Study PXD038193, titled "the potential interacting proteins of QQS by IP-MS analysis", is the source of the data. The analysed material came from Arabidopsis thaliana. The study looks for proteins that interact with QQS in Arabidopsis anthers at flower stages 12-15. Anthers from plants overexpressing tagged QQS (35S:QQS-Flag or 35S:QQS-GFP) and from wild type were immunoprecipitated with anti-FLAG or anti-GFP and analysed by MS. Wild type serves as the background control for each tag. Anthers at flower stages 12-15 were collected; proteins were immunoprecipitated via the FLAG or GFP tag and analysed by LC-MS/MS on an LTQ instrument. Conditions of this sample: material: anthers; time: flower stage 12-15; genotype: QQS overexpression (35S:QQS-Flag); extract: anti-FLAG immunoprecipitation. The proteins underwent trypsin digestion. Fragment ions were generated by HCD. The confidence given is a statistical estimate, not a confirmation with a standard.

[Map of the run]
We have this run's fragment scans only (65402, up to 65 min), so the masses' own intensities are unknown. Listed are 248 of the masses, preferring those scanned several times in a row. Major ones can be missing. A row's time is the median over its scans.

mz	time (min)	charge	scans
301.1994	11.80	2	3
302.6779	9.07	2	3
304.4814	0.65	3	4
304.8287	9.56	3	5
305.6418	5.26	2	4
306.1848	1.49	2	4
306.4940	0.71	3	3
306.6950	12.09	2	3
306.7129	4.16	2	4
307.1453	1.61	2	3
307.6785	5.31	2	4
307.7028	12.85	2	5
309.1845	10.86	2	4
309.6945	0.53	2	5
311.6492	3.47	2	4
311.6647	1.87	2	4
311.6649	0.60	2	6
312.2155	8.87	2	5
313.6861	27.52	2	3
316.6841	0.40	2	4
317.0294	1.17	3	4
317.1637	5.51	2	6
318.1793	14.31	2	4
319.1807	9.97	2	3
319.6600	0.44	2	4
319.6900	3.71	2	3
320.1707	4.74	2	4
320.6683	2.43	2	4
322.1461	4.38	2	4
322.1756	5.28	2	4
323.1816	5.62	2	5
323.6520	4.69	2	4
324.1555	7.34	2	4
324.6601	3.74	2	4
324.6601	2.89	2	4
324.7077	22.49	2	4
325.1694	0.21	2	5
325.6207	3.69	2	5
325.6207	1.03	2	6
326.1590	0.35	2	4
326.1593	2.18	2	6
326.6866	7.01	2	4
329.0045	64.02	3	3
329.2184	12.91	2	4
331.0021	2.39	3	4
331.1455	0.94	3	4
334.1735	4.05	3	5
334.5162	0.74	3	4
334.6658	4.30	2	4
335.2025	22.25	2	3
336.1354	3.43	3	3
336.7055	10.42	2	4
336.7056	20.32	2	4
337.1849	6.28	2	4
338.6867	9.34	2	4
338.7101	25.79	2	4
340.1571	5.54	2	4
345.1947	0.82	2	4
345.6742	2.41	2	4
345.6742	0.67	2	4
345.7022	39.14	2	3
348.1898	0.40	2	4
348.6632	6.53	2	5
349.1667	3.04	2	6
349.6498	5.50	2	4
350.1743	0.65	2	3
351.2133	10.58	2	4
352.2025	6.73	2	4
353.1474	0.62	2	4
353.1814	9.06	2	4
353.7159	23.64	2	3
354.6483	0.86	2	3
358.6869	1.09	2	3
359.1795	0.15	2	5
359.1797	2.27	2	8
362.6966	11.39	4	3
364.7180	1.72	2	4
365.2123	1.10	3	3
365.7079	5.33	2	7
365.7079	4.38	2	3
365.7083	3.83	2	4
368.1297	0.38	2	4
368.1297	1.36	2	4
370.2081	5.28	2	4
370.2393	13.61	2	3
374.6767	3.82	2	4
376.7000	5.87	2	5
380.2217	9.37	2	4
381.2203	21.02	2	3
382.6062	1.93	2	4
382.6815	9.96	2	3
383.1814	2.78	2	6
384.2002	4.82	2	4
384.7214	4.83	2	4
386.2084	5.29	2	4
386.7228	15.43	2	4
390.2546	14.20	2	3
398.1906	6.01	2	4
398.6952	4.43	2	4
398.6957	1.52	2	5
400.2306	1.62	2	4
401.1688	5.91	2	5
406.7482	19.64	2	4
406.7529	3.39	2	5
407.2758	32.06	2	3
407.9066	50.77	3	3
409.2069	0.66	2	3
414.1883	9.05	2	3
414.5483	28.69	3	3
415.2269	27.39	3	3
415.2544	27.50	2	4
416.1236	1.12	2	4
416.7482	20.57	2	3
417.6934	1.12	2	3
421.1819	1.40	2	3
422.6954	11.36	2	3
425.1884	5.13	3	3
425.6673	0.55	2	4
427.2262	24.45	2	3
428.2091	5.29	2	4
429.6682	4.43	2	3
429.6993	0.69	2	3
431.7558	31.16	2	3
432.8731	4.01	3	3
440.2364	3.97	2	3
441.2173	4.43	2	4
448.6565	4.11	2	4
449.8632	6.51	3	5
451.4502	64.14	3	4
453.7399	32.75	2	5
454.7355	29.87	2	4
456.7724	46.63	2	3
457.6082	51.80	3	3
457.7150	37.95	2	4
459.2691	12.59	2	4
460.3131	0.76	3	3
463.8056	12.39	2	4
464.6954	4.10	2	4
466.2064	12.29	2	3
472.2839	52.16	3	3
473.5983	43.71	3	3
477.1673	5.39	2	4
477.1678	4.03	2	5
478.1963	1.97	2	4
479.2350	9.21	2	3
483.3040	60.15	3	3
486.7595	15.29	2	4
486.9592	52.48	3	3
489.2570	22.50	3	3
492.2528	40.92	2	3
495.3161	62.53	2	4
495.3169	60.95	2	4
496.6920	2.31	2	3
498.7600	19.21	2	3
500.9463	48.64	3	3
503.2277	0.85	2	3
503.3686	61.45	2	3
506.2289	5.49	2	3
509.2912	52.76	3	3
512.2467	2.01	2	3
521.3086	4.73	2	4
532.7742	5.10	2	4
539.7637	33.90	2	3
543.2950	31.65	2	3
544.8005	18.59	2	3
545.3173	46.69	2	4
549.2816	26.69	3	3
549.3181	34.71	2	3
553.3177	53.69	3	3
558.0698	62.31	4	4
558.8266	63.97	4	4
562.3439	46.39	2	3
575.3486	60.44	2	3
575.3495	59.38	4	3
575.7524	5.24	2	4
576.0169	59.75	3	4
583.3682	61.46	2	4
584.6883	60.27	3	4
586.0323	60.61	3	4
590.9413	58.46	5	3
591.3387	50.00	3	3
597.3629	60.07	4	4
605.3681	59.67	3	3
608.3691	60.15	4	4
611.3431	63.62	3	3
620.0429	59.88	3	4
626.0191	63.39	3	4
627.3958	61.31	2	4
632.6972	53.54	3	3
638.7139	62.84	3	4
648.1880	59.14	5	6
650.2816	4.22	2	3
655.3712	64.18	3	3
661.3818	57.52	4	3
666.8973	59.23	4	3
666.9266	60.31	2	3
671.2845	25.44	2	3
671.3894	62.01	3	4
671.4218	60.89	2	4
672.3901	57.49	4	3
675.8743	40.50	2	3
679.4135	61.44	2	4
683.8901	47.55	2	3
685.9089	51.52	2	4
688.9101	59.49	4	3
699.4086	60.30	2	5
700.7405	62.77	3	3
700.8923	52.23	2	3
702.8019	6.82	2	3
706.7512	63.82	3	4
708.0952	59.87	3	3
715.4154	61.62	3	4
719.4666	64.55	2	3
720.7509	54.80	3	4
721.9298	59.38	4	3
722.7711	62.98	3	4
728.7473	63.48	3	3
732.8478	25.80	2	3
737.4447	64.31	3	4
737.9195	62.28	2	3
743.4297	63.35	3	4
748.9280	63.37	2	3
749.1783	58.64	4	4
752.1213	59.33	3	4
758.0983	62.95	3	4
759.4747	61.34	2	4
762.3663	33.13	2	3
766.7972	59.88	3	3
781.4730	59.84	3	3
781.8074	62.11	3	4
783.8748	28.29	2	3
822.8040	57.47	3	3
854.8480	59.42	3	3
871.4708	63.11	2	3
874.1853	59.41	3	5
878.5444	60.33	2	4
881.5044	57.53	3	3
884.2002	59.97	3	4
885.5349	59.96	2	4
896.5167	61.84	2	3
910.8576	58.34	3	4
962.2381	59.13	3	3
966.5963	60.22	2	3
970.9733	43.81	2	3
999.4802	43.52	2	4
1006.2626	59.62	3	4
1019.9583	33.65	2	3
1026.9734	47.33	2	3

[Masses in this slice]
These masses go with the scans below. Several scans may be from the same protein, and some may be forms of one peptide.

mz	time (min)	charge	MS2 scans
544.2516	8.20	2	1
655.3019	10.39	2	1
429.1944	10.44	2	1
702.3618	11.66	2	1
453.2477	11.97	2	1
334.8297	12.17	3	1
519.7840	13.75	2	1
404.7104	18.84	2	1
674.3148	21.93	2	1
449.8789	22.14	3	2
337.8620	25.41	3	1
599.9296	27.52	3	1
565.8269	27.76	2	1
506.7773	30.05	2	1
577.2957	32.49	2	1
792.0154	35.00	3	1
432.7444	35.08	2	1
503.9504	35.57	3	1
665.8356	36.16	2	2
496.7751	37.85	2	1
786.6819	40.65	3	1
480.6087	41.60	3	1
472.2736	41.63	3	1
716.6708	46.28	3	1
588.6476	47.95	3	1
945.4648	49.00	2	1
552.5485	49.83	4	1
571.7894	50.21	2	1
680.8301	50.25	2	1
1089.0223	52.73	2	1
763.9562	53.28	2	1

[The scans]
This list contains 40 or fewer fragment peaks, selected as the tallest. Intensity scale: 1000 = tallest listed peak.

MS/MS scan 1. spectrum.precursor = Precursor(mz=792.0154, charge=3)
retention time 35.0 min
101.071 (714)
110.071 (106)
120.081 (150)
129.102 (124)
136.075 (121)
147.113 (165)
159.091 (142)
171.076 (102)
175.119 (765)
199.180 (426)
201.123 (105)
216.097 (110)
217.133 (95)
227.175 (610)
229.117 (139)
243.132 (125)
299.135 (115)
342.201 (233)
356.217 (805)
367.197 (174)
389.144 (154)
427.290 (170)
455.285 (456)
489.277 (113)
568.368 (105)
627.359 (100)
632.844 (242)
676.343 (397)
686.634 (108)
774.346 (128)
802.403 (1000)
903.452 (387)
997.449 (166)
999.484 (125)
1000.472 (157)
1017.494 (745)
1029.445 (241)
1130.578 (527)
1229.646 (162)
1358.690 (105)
Candidate sequences:
1) TSQPFGM[+15.9949]TAGEHFELNEDGYK, low
Source protein: Myrosinase-binding protein 2 (F-ATMBP, Q9SAV1), if the peptide is right
Ion assignments: imm(Q) 101.07; imm(H) 110.07; imm(F) 120.08; y1-18 129.10; imm(Y) 136.08; y1 147.11; b2-18 171.08; b3-18 299.14; y3 367.20; y18^3 686.63; y18-64^2 997.45; y18^2 1029.45

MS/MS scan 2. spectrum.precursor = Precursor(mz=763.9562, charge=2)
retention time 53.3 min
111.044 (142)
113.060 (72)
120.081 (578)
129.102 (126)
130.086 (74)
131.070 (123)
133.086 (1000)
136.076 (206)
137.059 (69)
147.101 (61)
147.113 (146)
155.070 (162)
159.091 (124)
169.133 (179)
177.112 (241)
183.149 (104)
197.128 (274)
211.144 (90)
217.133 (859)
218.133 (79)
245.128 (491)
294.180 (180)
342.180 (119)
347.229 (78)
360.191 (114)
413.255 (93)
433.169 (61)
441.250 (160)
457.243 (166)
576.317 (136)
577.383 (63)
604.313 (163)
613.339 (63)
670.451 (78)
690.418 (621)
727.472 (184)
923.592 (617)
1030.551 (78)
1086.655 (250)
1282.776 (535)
Candidate sequences:
1) FPPVYPVGPILSLK, very high
Source protein: Flavonol 3-O-glucosyltransferase UGT71C4 (UGT71C4, Q9LML6)
Ion assignments: imm(F) 120.08; y1-18 129.10; y1-17 130.09; imm(Y) 136.08; y1 147.11; PV-28 internal 169.13; PI-28 internal 183.15; PV internal 197.13; PI internal 211.14; a2 217.13; b2 245.13; PPV internal 294.18; b3 342.18; y3 347.23; PVY internal 360.19; a4 413.26; b4 441.25; PPVY internal 457.24; a5 576.32; b5 604.31; y6 670.45; y13^2 690.42; y7 727.47; y9 923.59; y10 1086.66; y12 1282.78

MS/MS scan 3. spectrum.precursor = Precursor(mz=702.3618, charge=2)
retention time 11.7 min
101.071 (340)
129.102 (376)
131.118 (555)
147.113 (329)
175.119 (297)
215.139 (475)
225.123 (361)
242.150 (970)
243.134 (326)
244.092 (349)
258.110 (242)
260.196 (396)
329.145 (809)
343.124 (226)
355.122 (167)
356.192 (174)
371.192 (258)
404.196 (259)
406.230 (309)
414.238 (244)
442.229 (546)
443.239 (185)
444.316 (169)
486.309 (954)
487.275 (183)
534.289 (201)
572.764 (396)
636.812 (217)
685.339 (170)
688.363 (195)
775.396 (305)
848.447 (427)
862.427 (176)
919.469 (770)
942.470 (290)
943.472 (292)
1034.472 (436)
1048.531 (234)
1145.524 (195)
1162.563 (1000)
Candidate sequences:
1) IQNEASNLQSTAK, very high
Source protein: ARM repeat superfamily protein (At1g12930, F4HNZ9)
Ion assignments: imm(Q) 101.07; y1-18 129.10; y1 147.11; b2-17 225.12; b2 242.15; b3 356.19; y4 406.23; y5 534.29; y12-18^2 636.81; y8 848.45; y10 1048.53; y11 1162.56
Likely also present: LEQDGSSSDPTLR (2+, m/z 702.83): y1 175.12; b2 243.13; b3 371.19; y6 688.36; y7 775.40; y8 862.43; y10 1034.47

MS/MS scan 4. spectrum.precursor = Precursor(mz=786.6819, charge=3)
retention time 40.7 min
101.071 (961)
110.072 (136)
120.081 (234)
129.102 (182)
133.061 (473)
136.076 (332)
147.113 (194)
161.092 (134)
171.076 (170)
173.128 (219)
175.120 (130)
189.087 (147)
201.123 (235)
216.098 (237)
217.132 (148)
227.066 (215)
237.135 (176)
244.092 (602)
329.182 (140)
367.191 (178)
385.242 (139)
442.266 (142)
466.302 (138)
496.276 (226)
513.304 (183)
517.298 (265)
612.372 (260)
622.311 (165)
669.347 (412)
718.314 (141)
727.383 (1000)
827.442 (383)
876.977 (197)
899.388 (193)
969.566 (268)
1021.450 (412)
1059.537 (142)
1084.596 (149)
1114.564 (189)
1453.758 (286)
Candidate sequences:
1) TSQPFGMTAGEHFELNEDGYK, high
Source protein: Myrosinase-binding protein 2 (F-ATMBP, Q9SAV1)
Ion assignments: imm(Q) 101.07; imm(H) 110.07; imm(F) 120.08; y1-18 129.10; imm(Y) 136.08; y1 147.11; a2 161.09; b2-18 171.08; b2 189.09; y16^2 899.39; y18^2 1021.45

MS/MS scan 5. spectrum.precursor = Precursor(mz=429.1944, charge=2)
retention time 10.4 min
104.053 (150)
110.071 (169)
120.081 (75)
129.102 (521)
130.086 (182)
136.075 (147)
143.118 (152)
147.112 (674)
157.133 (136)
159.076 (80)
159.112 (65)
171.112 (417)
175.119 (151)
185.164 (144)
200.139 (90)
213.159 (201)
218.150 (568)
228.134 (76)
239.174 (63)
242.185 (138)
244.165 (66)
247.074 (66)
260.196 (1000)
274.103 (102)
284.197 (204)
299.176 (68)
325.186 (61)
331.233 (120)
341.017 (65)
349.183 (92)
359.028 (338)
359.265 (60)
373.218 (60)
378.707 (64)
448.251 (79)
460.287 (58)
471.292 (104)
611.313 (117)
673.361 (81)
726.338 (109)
Candidate sequences:
1) MDYVSSR, high
Source protein: Flavonol 3-O-glucosyltransferase UGT71C4 (UGT71C4, Q9LML6)
Ion assignments: imm(M) 104.05; imm(Y) 136.08; y1 175.12; b2 247.07; y3 349.18; y4 448.25; y5 611.31; y6 726.34

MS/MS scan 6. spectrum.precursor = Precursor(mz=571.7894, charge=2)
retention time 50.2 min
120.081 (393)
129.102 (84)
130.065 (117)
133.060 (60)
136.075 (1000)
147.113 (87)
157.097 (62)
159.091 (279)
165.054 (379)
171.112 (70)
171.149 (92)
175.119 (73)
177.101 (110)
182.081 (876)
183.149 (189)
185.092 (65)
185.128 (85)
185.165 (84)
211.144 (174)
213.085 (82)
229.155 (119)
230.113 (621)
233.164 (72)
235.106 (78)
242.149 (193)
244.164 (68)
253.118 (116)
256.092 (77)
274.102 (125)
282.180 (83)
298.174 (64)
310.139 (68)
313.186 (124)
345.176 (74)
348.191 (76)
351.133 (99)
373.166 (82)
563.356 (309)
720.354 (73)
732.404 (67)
Candidate sequences:
1) ASDVLYALGAY, very high
Source protein: Myrosinase-binding protein 2 (F-ATMBP, Q9SAV1) (or a close relative)
Ion assignments: imm(Y) 136.08; y1 182.08; y2-18 235.11; ALG internal 242.15; y2 253.12; b3-18 256.09; b3 274.10; y3 310.14; ALGA internal 313.19; a4 345.18; LYA internal 348.19; b4 373.17; b7 720.35

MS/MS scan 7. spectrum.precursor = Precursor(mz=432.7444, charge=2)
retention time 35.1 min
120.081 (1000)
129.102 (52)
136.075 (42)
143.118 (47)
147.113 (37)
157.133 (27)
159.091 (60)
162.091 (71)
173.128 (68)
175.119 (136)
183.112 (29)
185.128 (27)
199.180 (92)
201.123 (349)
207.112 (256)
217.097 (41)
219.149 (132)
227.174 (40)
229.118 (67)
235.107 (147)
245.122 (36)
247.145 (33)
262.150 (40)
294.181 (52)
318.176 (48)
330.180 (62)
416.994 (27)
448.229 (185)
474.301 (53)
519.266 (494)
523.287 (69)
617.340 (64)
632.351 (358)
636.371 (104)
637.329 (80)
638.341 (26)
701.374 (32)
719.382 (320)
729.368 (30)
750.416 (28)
Candidate sequences:
1) DIITQFK, very low
2) DLLTQFK, very low
Source protein: Eukaryotic translation initiation factor 5B (AN1_LOCUS6712, A0A654EUP8), if the peptide is right
Ion assignments under the best match: imm(F) 120.08; y1-18 129.10; y1 147.11; a2 201.12; b2 229.12; y4^2 262.15; y2 294.18; y4 523.29; y5 636.37
Likely also present: FSIAWSR (2+, m/z 433.73): y1 175.12; b2 235.11; y3 448.23; y4 519.27; y5 632.35; y6 719.38

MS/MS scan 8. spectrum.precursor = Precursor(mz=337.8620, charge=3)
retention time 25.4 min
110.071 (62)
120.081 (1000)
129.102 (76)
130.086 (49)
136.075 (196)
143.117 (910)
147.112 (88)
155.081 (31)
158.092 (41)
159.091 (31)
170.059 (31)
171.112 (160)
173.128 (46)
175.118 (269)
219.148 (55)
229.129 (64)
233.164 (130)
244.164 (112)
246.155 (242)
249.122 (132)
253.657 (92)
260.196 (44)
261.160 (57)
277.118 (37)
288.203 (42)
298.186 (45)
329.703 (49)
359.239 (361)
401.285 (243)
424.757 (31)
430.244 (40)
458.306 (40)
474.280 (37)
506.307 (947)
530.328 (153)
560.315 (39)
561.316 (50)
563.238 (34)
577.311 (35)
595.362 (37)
Candidate sequences:
1) YGPVHLLGR, high
Source protein: Nardilysin-like (At1g06900, F4HNU6)
Ion assignments: imm(H) 110.07; imm(Y) 136.08; y1-17 158.09; y1 175.12; y5^2 298.19; y8^2 424.76; y4 458.31; y5 595.36

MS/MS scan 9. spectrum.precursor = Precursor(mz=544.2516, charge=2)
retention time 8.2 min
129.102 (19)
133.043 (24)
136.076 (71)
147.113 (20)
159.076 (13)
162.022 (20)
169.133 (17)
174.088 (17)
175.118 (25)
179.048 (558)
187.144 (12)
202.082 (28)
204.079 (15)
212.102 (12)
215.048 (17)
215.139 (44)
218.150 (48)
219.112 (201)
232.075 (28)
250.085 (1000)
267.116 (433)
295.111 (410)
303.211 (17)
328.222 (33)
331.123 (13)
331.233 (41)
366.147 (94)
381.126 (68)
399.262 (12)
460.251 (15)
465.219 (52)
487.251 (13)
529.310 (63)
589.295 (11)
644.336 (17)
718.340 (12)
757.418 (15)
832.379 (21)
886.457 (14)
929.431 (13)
Candidate sequences:
1) ASPNEEAVDR, high
Source protein: Flavonol 3-O-glucosyltransferase UGT71C4 (UGT71C4, Q9LML6)
Ion assignments: b2 159.08; y1 175.12; y4 460.25; y8^2 465.22; y5 589.30; y6 718.34; y7 832.38; y8 929.43

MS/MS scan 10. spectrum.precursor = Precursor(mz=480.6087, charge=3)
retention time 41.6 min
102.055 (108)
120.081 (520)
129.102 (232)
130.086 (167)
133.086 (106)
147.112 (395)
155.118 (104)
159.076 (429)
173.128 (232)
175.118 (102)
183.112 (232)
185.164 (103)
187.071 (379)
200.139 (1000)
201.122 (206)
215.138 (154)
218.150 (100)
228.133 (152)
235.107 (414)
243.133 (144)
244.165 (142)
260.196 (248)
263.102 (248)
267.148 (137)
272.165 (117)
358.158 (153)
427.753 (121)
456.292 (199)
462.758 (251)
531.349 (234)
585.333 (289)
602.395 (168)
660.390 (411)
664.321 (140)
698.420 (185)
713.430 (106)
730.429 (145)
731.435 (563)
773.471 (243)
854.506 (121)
Candidate sequences:
1) SIAVLVEEQNLPK, high
Source protein: Mevalonate kinase (At5g27450, P46086)
Ion assignments: imm(E) 102.06; y1-18 129.10; y1-17 130.09; y1 147.11; a2 173.13; b2-18 183.11; b2 201.12; y2 244.17; b3 272.17

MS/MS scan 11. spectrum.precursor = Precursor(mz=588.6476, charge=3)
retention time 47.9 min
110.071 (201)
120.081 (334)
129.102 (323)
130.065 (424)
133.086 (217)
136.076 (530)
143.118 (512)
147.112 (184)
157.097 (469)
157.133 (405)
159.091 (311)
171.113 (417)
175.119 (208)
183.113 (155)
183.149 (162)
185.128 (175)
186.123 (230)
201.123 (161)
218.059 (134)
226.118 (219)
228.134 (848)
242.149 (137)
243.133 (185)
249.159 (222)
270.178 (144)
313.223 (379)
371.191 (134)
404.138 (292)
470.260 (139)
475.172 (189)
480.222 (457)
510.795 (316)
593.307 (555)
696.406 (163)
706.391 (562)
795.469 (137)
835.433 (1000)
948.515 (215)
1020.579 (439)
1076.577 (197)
Candidate sequences:
1) GLVC[+57.0215]GWAPQVEVLAHK, high
Source protein: Flavonol 3-O-glucosyltransferase UGT71C4 (UGT71C4, Q9LML6)
Ion assignments: imm(H) 110.07; y1-18 129.10; a2 143.12; y1 147.11; imm(W) 159.09; b2 171.11; b3 270.18; C[+57.0215]GW internal 404.14; C[+57.0215]GWA internal 475.17; y9^2 510.80; y6 696.41; y7 795.47; y9 1020.58

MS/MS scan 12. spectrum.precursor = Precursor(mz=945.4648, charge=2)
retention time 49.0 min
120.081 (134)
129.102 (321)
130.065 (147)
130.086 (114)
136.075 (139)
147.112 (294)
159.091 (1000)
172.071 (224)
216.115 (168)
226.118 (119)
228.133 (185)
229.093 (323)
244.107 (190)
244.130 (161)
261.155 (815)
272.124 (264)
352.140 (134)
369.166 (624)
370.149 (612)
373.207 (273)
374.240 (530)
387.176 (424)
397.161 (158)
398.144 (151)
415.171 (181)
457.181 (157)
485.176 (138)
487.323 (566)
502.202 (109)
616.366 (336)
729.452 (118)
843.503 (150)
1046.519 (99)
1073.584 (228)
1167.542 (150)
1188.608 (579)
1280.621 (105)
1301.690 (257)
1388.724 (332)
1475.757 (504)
Candidate sequences:
1) GNGWSSLDETNLELLNK, very high
Source protein: Mevalonate kinase (At5g27450, P46086)
Ion assignments: y1-18 129.10; y1-17 130.09; y1 147.11; imm(W) 159.09; b2 172.07; GW-28 internal 216.12; NL internal 228.13; b3 229.09; GW internal 244.11; y2-17 244.13; y2 261.16; y3 374.24; a4 387.18; b4-18 397.16; b4-17 398.14; b4 415.17; b5-17 485.18; y4 487.32; b5 502.20; y5 616.37; y6 729.45; y9 1073.58; y10 1188.61; y11 1301.69; y12 1388.72; y13 1475.76

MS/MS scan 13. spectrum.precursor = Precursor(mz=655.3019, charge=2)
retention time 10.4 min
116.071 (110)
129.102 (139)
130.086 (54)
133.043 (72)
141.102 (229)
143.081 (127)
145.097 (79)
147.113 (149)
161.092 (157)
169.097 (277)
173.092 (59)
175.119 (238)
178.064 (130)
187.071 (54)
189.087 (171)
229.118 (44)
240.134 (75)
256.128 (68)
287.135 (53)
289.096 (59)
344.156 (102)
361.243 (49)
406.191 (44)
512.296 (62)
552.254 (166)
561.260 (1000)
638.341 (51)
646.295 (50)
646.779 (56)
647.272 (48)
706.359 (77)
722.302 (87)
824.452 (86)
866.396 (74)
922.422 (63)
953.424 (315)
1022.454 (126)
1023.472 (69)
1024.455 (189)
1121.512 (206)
Candidate sequences:
1) STPASC[+57.0215]SEETLK, very high
Source protein: Mevalonate kinase (At5g27450, P46086)
Ion assignments: y1-18 129.10; y1-17 130.09; imm(C(cam)) 133.04; PA-28 internal 141.10; y1 147.11; a2 161.09; PA internal 169.10; b2 189.09; PAS internal 256.13; y3 361.24; y10-18^2 552.25; y10^2 561.26; precursor-18^2 646.30; y6 706.36; y7 866.40; y8 953.42; y9 1024.46; y10 1121.51

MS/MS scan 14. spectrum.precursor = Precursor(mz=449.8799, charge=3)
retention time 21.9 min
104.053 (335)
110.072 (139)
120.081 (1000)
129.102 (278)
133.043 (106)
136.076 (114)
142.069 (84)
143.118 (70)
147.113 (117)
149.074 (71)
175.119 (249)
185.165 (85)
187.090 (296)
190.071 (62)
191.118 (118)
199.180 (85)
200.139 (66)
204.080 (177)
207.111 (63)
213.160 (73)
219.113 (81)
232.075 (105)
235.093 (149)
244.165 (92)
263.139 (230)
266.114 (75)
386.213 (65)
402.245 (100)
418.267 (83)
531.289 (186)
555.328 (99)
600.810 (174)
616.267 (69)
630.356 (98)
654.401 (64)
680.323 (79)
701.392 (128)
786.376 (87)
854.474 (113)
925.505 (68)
Candidate sequences:
1) MMC[+57.0215]AAEVHLGTK, very high
Source protein: Small ribosomal subunit protein uS2z (RPSaA, Q08682)
Ion assignments: imm(M) 104.05; imm(H) 110.07; y1-18 129.10; imm(C(cam)) 133.04; y1 147.11; a2 235.09; y4 418.27; y5 555.33; y6 654.40; y8 854.47; y9 925.51

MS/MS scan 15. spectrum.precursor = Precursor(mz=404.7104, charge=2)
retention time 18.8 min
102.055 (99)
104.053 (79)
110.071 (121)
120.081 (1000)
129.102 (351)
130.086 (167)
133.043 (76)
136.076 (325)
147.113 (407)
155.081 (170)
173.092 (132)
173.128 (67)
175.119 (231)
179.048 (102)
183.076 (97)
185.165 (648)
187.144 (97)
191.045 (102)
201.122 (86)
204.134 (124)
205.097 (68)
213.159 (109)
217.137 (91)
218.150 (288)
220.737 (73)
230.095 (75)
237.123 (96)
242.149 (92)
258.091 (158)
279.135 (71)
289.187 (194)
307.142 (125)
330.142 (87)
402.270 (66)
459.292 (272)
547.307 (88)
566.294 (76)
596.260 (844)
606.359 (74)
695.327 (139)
Candidate sequences:
1) LVGFC[+57.0215]GR, moderate
Source protein: Myrosinase-binding protein 2 (F-ATMBP, Q9SAV1) (or a close relative), if the peptide is right
Ion assignments: imm(F) 120.08; imm(C(cam)) 133.04; y1 175.12; a2 185.17; b2 213.16; y5 596.26; y6 695.33

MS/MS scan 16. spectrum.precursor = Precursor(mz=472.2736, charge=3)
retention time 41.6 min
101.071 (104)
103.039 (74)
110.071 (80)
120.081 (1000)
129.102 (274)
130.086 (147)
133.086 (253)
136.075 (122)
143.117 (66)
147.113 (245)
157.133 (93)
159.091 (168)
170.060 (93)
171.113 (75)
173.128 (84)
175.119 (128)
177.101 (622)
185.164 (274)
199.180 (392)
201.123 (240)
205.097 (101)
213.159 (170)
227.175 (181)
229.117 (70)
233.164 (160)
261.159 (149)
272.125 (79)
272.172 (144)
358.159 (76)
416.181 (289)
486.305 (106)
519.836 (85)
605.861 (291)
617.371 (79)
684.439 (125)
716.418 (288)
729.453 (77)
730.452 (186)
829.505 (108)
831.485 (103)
Candidate sequences:
1) GFGDVILRPALEK, high
Source protein: hypothetical protein (AT9943_LOCUS19349, A0A7G2F8C9)
Ion assignments: imm(F) 120.08; y1-18 129.10; y1-17 130.09; y1 147.11; a2 177.10; b2 205.10; GDV internal 272.13; y9^2 519.84; y11^2 605.86

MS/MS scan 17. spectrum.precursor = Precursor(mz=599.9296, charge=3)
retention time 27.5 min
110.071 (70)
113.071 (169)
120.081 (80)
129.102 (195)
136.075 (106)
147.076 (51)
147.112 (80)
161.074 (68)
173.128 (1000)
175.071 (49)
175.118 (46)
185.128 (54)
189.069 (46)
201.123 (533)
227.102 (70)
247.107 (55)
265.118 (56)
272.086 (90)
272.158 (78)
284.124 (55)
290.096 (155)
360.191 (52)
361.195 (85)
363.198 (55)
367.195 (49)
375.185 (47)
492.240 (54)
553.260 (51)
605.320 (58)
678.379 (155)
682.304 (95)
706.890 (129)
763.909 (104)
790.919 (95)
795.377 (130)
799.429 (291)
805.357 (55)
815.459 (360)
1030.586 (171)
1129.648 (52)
Candidate sequences:
1) GMTAGEHFELNEDGYK, low
Source protein: Myrosinase-binding protein 2 (F-ATMBP, Q9SAV1), if the peptide is right
Ion assignments: imm(H) 110.07; imm(F) 120.08; y1-18 129.10; imm(Y) 136.08; y2-17^2 147.08; y1 147.11; a2 161.07; b2 189.07; y3 367.20; y11-17^2 682.30; y14^2 805.36

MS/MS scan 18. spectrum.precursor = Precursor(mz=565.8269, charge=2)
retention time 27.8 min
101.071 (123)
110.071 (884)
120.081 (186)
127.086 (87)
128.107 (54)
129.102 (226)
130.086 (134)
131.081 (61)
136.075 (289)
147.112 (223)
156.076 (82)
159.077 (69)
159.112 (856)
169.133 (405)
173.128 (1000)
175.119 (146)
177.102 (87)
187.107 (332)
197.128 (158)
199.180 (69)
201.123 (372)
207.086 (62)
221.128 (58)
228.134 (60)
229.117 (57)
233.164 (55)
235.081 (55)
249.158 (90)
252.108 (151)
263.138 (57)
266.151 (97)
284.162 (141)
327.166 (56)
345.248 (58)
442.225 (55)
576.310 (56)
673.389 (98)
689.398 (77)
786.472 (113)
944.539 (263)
Candidate sequences:
1) SVSALDNVVVK, very high
Source protein: Nardilysin-like (At1g06900, F4HNU6)
Ion assignments: y1-18 129.10; y1-17 130.09; y1 147.11; a2 159.11; b2 187.11; b4-18 327.17; y3 345.25; y6 673.39; y7 786.47; y9 944.54

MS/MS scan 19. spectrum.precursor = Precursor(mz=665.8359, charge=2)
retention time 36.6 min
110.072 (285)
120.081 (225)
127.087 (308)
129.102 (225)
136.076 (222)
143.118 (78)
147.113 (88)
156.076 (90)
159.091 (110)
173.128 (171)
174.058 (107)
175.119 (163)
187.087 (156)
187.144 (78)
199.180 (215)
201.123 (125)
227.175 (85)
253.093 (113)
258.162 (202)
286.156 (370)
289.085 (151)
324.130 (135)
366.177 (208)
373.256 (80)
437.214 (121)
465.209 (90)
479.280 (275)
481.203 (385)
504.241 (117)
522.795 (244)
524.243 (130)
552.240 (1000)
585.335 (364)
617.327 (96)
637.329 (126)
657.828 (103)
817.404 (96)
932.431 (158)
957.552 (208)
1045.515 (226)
Candidate sequences:
1) VWLDAELGQDGK, very high
Source protein: Quinolinate synthase, chloroplastic (QS, Q9FGS4)
Ion assignments: y1-18 129.10; y1 147.11; imm(W) 159.09; a2 258.16; b2 286.16; y5 504.24; y6 617.33; y8 817.40; y9 932.43; y10 1045.52

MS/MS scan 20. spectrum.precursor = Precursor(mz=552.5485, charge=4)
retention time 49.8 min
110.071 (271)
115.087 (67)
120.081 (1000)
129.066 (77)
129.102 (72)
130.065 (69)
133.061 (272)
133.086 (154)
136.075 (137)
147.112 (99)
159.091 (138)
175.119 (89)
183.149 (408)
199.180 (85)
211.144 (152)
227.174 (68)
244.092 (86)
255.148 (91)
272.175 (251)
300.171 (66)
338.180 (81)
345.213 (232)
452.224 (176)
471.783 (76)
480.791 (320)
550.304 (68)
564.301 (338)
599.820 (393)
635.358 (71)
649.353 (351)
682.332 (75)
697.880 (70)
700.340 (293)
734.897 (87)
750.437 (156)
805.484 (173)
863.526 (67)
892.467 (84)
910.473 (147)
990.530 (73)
Candidate sequences:
1) AGDLVHQIGVHAVPIFTNYR, very high
Source protein: Myrosinase-binding protein 2 (F-ATMBP, Q9SAV1) (or a close relative)
Ion assignments: imm(H) 110.07; imm(F) 120.08; b2 129.07; imm(Y) 136.08; y1 175.12; PI-28 internal 183.15; PI internal 211.14; b3 244.09; y2 338.18; y3 452.22; b11^2 564.30; b12^2 599.82; b13^2 649.35; y5-18 682.33; b14^2 697.88; y5 700.34; y7-18 892.47; y7 910.47; b10 990.53

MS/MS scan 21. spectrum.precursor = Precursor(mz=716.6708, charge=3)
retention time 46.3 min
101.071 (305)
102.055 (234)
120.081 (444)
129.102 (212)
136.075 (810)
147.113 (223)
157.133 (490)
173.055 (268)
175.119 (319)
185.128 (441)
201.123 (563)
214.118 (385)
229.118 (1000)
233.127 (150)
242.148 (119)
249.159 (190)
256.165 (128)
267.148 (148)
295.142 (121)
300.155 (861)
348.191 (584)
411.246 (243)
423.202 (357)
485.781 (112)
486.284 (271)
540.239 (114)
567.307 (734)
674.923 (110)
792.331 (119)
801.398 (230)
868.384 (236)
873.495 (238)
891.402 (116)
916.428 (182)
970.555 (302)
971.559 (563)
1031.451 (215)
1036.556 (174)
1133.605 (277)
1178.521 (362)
Candidate sequences:
1) VEALGGN[+0.9840]GGTIFDDGAFDHVR, moderate
Source protein: Myrosinase-binding protein 2 (F-ATMBP, Q9SAV1) (or a close relative), if the peptide is right
Ion assignments: imm(E) 102.06; imm(F) 120.08; y1 175.12; a2 201.12; b2 229.12; ALG internal 242.15; b3 300.16; y3 411.25; y7 801.40; y17^2 868.38; y8 916.43; y9 1031.45; y10 1178.52

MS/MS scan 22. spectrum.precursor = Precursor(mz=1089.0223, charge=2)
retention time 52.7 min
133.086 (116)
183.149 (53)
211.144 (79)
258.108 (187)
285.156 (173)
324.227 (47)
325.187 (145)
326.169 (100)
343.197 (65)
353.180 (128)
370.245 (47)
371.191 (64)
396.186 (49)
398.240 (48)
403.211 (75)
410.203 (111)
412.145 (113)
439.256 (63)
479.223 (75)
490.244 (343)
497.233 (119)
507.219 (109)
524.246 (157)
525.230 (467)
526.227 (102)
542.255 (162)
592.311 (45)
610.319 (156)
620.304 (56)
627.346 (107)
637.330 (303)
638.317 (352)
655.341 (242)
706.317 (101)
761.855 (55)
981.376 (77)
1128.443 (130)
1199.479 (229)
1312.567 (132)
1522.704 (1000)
Candidate sequences:
1) EGALGNIPIIAFC[+57.0215]DTDSPMR, very high
Source protein: Small ribosomal subunit protein uS2z (RPSaA, Q08682)
Ion assignments: IP-28 internal 183.15; IP internal 211.14; b3 258.11; LGN internal 285.16; IPI internal 324.23; NIP internal 325.19; a4 343.20; b4-18 353.18; b4 371.19; LGNI internal 398.24; y3 403.21; b5-18 410.20; y4 490.24; b6-18 524.25; b6-17 525.23; b6 542.26; a7 627.35; b7-18 637.33; b7-17 638.32; b7 655.34; y6 706.32; y13^2 761.86; y8 981.38; y9 1128.44; y10 1199.48; y11 1312.57; y13 1522.70

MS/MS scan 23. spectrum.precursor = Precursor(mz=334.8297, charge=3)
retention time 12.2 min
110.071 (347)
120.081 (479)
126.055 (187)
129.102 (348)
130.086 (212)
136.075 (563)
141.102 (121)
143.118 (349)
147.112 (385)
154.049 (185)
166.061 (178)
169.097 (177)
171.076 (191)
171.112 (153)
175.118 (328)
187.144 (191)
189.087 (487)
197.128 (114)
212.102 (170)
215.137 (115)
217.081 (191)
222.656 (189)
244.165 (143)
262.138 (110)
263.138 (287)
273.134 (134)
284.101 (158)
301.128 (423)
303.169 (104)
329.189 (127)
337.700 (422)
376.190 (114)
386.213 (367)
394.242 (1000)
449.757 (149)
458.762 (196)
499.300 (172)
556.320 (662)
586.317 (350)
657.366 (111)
Candidate sequences:
1) GIFDGHGGSR, very low
Source protein: Probable protein phosphatase 2C 76 (At5g53140, Q94AT1), if the peptide is right
Ion assignments: imm(H) 110.07; imm(F) 120.08; a2 143.12; b2 171.11; y1 175.12; y4 376.19

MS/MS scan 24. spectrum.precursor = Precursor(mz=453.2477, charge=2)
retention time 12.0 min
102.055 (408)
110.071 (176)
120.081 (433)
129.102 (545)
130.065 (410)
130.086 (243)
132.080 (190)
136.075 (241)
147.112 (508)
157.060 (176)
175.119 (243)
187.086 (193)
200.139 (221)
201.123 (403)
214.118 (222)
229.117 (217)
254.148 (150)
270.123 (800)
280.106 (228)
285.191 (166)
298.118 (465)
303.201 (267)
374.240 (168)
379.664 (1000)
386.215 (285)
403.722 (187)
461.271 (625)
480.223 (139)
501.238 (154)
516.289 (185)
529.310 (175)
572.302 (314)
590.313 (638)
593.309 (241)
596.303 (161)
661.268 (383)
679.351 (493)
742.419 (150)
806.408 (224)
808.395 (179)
Candidate sequences:
1) VGGVLAM[+15.9949]SR, high
Source protein: Probable protein phosphatase 2C 76 (At5g53140, Q94AT1)
Ion assignments: a2 129.10; y1 175.12; b3 214.12; y4 480.22; y5-64 529.31; y5 593.31; y8-64 742.42

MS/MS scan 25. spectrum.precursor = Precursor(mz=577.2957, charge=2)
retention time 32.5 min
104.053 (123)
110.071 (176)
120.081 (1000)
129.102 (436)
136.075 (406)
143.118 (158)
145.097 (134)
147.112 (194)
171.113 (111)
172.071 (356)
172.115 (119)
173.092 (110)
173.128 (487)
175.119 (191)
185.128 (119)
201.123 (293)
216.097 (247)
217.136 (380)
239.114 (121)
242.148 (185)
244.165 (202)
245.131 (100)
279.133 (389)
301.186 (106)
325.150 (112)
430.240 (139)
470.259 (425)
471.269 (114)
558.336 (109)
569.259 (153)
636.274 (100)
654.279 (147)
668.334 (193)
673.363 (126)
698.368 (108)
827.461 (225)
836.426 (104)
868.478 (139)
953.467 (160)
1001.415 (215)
Candidate sequences:
1) SLADVVGSYSR, high
Source protein: ARM repeat superfamily protein (At1g12930, F4HNZ9)
Ion assignments: imm(Y) 136.08; a2 173.13; y1 175.12; b2 201.12; a3 244.17; y6 668.33; y9 953.47

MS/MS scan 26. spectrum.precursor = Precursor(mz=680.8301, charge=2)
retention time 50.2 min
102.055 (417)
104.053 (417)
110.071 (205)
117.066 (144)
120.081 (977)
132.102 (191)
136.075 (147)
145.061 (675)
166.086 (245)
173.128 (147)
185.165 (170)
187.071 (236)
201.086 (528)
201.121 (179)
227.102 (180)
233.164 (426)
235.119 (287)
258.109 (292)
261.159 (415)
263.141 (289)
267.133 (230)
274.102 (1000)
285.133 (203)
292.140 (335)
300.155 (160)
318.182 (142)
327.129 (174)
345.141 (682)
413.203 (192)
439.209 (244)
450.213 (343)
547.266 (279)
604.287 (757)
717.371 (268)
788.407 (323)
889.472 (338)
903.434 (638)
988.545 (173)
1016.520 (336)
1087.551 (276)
Candidate sequences:
1) SGEALDAIGPHFF, very high
Source protein: Myrosinase-binding protein 2 (F-ATMBP, Q9SAV1) (or a close relative)
Ion assignments: imm(E) 102.06; imm(H) 110.07; a2 117.07; imm(F) 120.08; b2 145.06; y1 166.09; GE internal 187.07; EA internal 201.09; PH internal 235.12; GEA internal 258.11; b3 274.10; HF internal 285.13; GPH internal 292.14; ALD internal 300.16; b4-18 327.13; b4 345.14; GPHF internal 439.21; y3 450.21; y4 547.27; y5 604.29; y6 717.37; y7 788.41; y8 903.43; y9 1016.52; y10 1087.55

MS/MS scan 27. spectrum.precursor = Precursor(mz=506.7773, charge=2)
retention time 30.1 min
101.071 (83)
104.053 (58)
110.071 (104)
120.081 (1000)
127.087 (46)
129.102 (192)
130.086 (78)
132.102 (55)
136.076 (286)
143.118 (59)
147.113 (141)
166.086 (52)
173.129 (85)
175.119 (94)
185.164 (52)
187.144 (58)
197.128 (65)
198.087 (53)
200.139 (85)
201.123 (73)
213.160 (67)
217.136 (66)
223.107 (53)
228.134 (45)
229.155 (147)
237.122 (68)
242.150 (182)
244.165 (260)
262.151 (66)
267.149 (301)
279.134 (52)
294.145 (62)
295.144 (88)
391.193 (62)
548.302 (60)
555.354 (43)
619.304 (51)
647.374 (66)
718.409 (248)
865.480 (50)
Candidate sequences:
1) FFAVNSSLK, very high
Source protein: Myrosinase-binding protein 2 (F-ATMBP, Q9SAV1) (or a close relative)
Ion assignments: imm(F) 120.08; y1-18 129.10; y1-17 130.09; y1 147.11; SL-28 internal 173.13; SL internal 201.12; a2 267.15; b2 295.14; y5 548.30; y6 647.37; y7 718.41; y8 865.48

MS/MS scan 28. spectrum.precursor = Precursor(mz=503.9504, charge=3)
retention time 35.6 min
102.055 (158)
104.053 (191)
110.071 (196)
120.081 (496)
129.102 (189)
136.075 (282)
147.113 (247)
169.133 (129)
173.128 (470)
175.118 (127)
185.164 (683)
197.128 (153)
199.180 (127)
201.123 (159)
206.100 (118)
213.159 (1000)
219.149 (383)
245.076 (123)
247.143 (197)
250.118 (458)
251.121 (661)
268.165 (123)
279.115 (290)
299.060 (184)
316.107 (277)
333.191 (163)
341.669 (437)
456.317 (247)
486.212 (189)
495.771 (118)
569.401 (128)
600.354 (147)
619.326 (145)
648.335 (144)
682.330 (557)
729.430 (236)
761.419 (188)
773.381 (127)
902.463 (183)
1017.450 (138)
Candidate sequences:
1) IRPTLEAEGPIWK, high
Source protein: Nardilysin-like (At1g06900, F4HNU6)
Ion assignments: imm(E) 102.06; y1-18 129.10; y1 147.11; b3-18^2 175.12; y2 333.19; y5 600.35

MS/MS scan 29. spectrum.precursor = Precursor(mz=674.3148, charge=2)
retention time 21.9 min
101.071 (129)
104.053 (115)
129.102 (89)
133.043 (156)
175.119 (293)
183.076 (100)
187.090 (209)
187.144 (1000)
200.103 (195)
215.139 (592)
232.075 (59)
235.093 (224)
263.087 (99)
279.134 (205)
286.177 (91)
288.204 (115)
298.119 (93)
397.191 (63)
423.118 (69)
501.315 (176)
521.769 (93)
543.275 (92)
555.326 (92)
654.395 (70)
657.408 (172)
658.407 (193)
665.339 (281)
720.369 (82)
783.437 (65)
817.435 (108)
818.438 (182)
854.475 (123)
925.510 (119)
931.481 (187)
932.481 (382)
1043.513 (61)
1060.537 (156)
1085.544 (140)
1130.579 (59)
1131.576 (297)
The same neutral mass as scan 14, in a different charge state and at about the same time. Shared peaks include scan 14's y5, y6, y8 and y9.
Candidate sequences:
1) MMC[+57.0215]AAEVHLGTK, very high
Source protein: Small ribosomal subunit protein uS2z (RPSaA, Q08682)
Ion assignments: imm(M) 104.05; y1-18 129.10; imm(C(cam)) 133.04; a2 235.09; b2 263.09; b3 423.12; y10^2 543.28; y5 555.33; y6 654.40; y7 783.44; y8 854.48; y9 925.51; y10 1085.54
Likely also present: TLAQNC[+57.0215]GVNVIR (2+, m/z 672.86): y1 175.12; b2 215.14; b3 286.18; y2 288.20; y4 501.32; y6 657.41; y7 817.44; y8 931.48; y10 1130.58

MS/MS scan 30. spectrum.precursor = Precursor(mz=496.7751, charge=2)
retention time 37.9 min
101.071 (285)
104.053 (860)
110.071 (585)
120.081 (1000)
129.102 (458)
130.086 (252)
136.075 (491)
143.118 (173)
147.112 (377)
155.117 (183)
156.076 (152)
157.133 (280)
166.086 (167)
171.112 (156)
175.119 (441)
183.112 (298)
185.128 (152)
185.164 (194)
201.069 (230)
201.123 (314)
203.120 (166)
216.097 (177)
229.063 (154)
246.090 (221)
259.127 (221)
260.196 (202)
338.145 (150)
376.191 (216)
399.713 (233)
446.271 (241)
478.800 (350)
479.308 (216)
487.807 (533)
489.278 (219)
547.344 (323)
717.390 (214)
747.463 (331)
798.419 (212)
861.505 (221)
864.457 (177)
Candidate sequences:
1) MNSLSSLLK, very high
Source protein: Quinolinate synthase, chloroplastic (QS, Q9FGS4)
Ion assignments: imm(M) 104.05; y1-18 129.10; y1-17 130.09; y1 147.11; b2-17 229.06; b2 246.09; y2 260.20; y5 547.34; y7 747.46; y8 861.51

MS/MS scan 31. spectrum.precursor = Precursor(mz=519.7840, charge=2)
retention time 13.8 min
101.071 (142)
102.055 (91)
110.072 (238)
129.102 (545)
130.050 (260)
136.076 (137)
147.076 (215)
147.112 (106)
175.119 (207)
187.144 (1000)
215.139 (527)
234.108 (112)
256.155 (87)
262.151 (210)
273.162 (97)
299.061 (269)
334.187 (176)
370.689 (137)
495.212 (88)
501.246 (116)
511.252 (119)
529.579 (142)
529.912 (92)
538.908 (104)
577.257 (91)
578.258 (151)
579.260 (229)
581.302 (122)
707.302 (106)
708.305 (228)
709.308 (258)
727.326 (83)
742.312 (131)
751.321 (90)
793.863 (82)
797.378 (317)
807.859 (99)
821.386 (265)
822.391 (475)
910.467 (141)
Candidate sequences:
1) KLTDTAFSR, high
Source protein: Probable protein phosphatase 2C 76 (At5g53140, Q94AT1)
Ion assignments: y1 175.12; y2 262.15; y5 581.30; y7 797.38; y8 910.47

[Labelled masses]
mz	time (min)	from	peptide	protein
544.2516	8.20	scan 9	ASPNEEAVDR	UGT71C4
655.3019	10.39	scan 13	STPASC[+57.0215]SEETLK	At5g27450
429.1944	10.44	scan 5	MDYVSSR	UGT71C4
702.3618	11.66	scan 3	IQNEASNLQSTAK	ARM repeat superfamily protein (F4HNZ9)
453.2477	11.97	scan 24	VGGVLAM[+15.9949]SR	At5g53140
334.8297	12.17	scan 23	GIFDGHGGSR (only a guess)	At5g53140, if the peptide is right
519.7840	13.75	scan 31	KLTDTAFSR	At5g53140
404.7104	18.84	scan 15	LVGFC[+57.0215]GR (uncertain)	F-ATMBP (or a close relative), if the peptide is right
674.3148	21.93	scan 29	MMC[+57.0215]AAEVHLGTK	RPSaA
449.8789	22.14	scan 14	MMC[+57.0215]AAEVHLGTK	RPSaA
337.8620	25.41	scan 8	YGPVHLLGR	At1g06900
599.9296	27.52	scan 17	GMTAGEHFELNEDGYK (only a guess)	F-ATMBP, if the peptide is right
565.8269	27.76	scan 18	SVSALDNVVVK	At1g06900
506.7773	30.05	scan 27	FFAVNSSLK	F-ATMBP (or a close relative)
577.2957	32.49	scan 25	SLADVVGSYSR	ARM repeat superfamily protein (F4HNZ9)
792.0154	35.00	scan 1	TSQPFGM[+15.9949]TAGEHFELNEDGYK (uncertain)	F-ATMBP, if the peptide is right
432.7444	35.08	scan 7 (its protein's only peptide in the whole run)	DIITQFK (only a guess)	Eukaryotic translation initiation factor 5B (A0A654EUP8), if the peptide is right (rests on one peptide)
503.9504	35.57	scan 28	IRPTLEAEGPIWK	At1g06900
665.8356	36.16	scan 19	VWLDAELGQDGK	QS
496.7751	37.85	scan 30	MNSLSSLLK	QS
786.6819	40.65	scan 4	TSQPFGMTAGEHFELNEDGYK	F-ATMBP
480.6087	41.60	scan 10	SIAVLVEEQNLPK	At5g27450
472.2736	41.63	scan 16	GFGDVILRPALEK	hypothetical protein (A0A7G2F8C9)
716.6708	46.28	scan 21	VEALGGN[+0.9840]GGTIFDDGAFDHVR (uncertain)	F-ATMBP (or a close relative), if the peptide is right
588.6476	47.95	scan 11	GLVC[+57.0215]GWAPQVEVLAHK	UGT71C4
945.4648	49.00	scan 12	GNGWSSLDETNLELLNK	At5g27450
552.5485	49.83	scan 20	AGDLVHQIGVHAVPIFTNYR	F-ATMBP (or a close relative)
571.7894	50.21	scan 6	ASDVLYALGAY	F-ATMBP (or a close relative)
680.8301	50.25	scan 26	SGEALDAIGPHFF	F-ATMBP (or a close relative)
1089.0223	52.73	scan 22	EGALGNIPIIAFC[+57.0215]DTDSPMR	RPSaA
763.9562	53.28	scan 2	FPPVYPVGPILSLK	UGT71C4

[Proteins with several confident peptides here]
- Scans 2, 5, 9 and 11: 4 peptides of Flavonol 3-O-glucosyltransferase UGT71C4 (UGT71C4, Q9LML6). These scans cover residues 244-257, 260-269, 344-359 and 411-417 of its 479 residues.
- Scans 3 and 25: 2 peptides of ARM repeat superfamily protein (At1g12930, F4HNZ9). These scans cover residues 69-81 and 495-505 of its 1005 residues.
- Scans 4, 6, 20, 26 and 27: 5 peptides of Myrosinase-binding protein 2 (F-ATMBP, Q9SAV1). These scans cover residues 138-157, 464-474, 592-612 and 620-639 of its 642 residues. 4 of the peptides could also come from a close relative. Scans 1, 15, 17 and 21 may belong here too.
- Scans 8, 18 and 28: 3 peptides of Nardilysin-like (At1g06900, F4HNU6). These scans cover residues 6-16, 304-316 and 883-891 of its 1024 residues.
- Scans 10, 12 and 13: 3 peptides of Mevalonate kinase (At5g27450, P46086). These scans cover residues 83-107 and 171-187 of its 378 residues.
- Scans 14, 22 and 29: 2 peptides of Small ribosomal subunit protein uS2z (RPSaA, Q08682). These scans cover residues 21-32 and 140-159 of its 298 residues.
- Scans 19 and 30: 2 peptides of Quinolinate synthase, chloroplastic (QS, Q9FGS4). These scans cover residues 136-147 and 645-653 of its 718 residues.
- Scans 24 and 31: 2 peptides of Probable protein phosphatase 2C 76 (At5g53140, Q94AT1). These scans cover residues 257-265 and 326-334 of its 420 residues. Scan 23 may belong here too.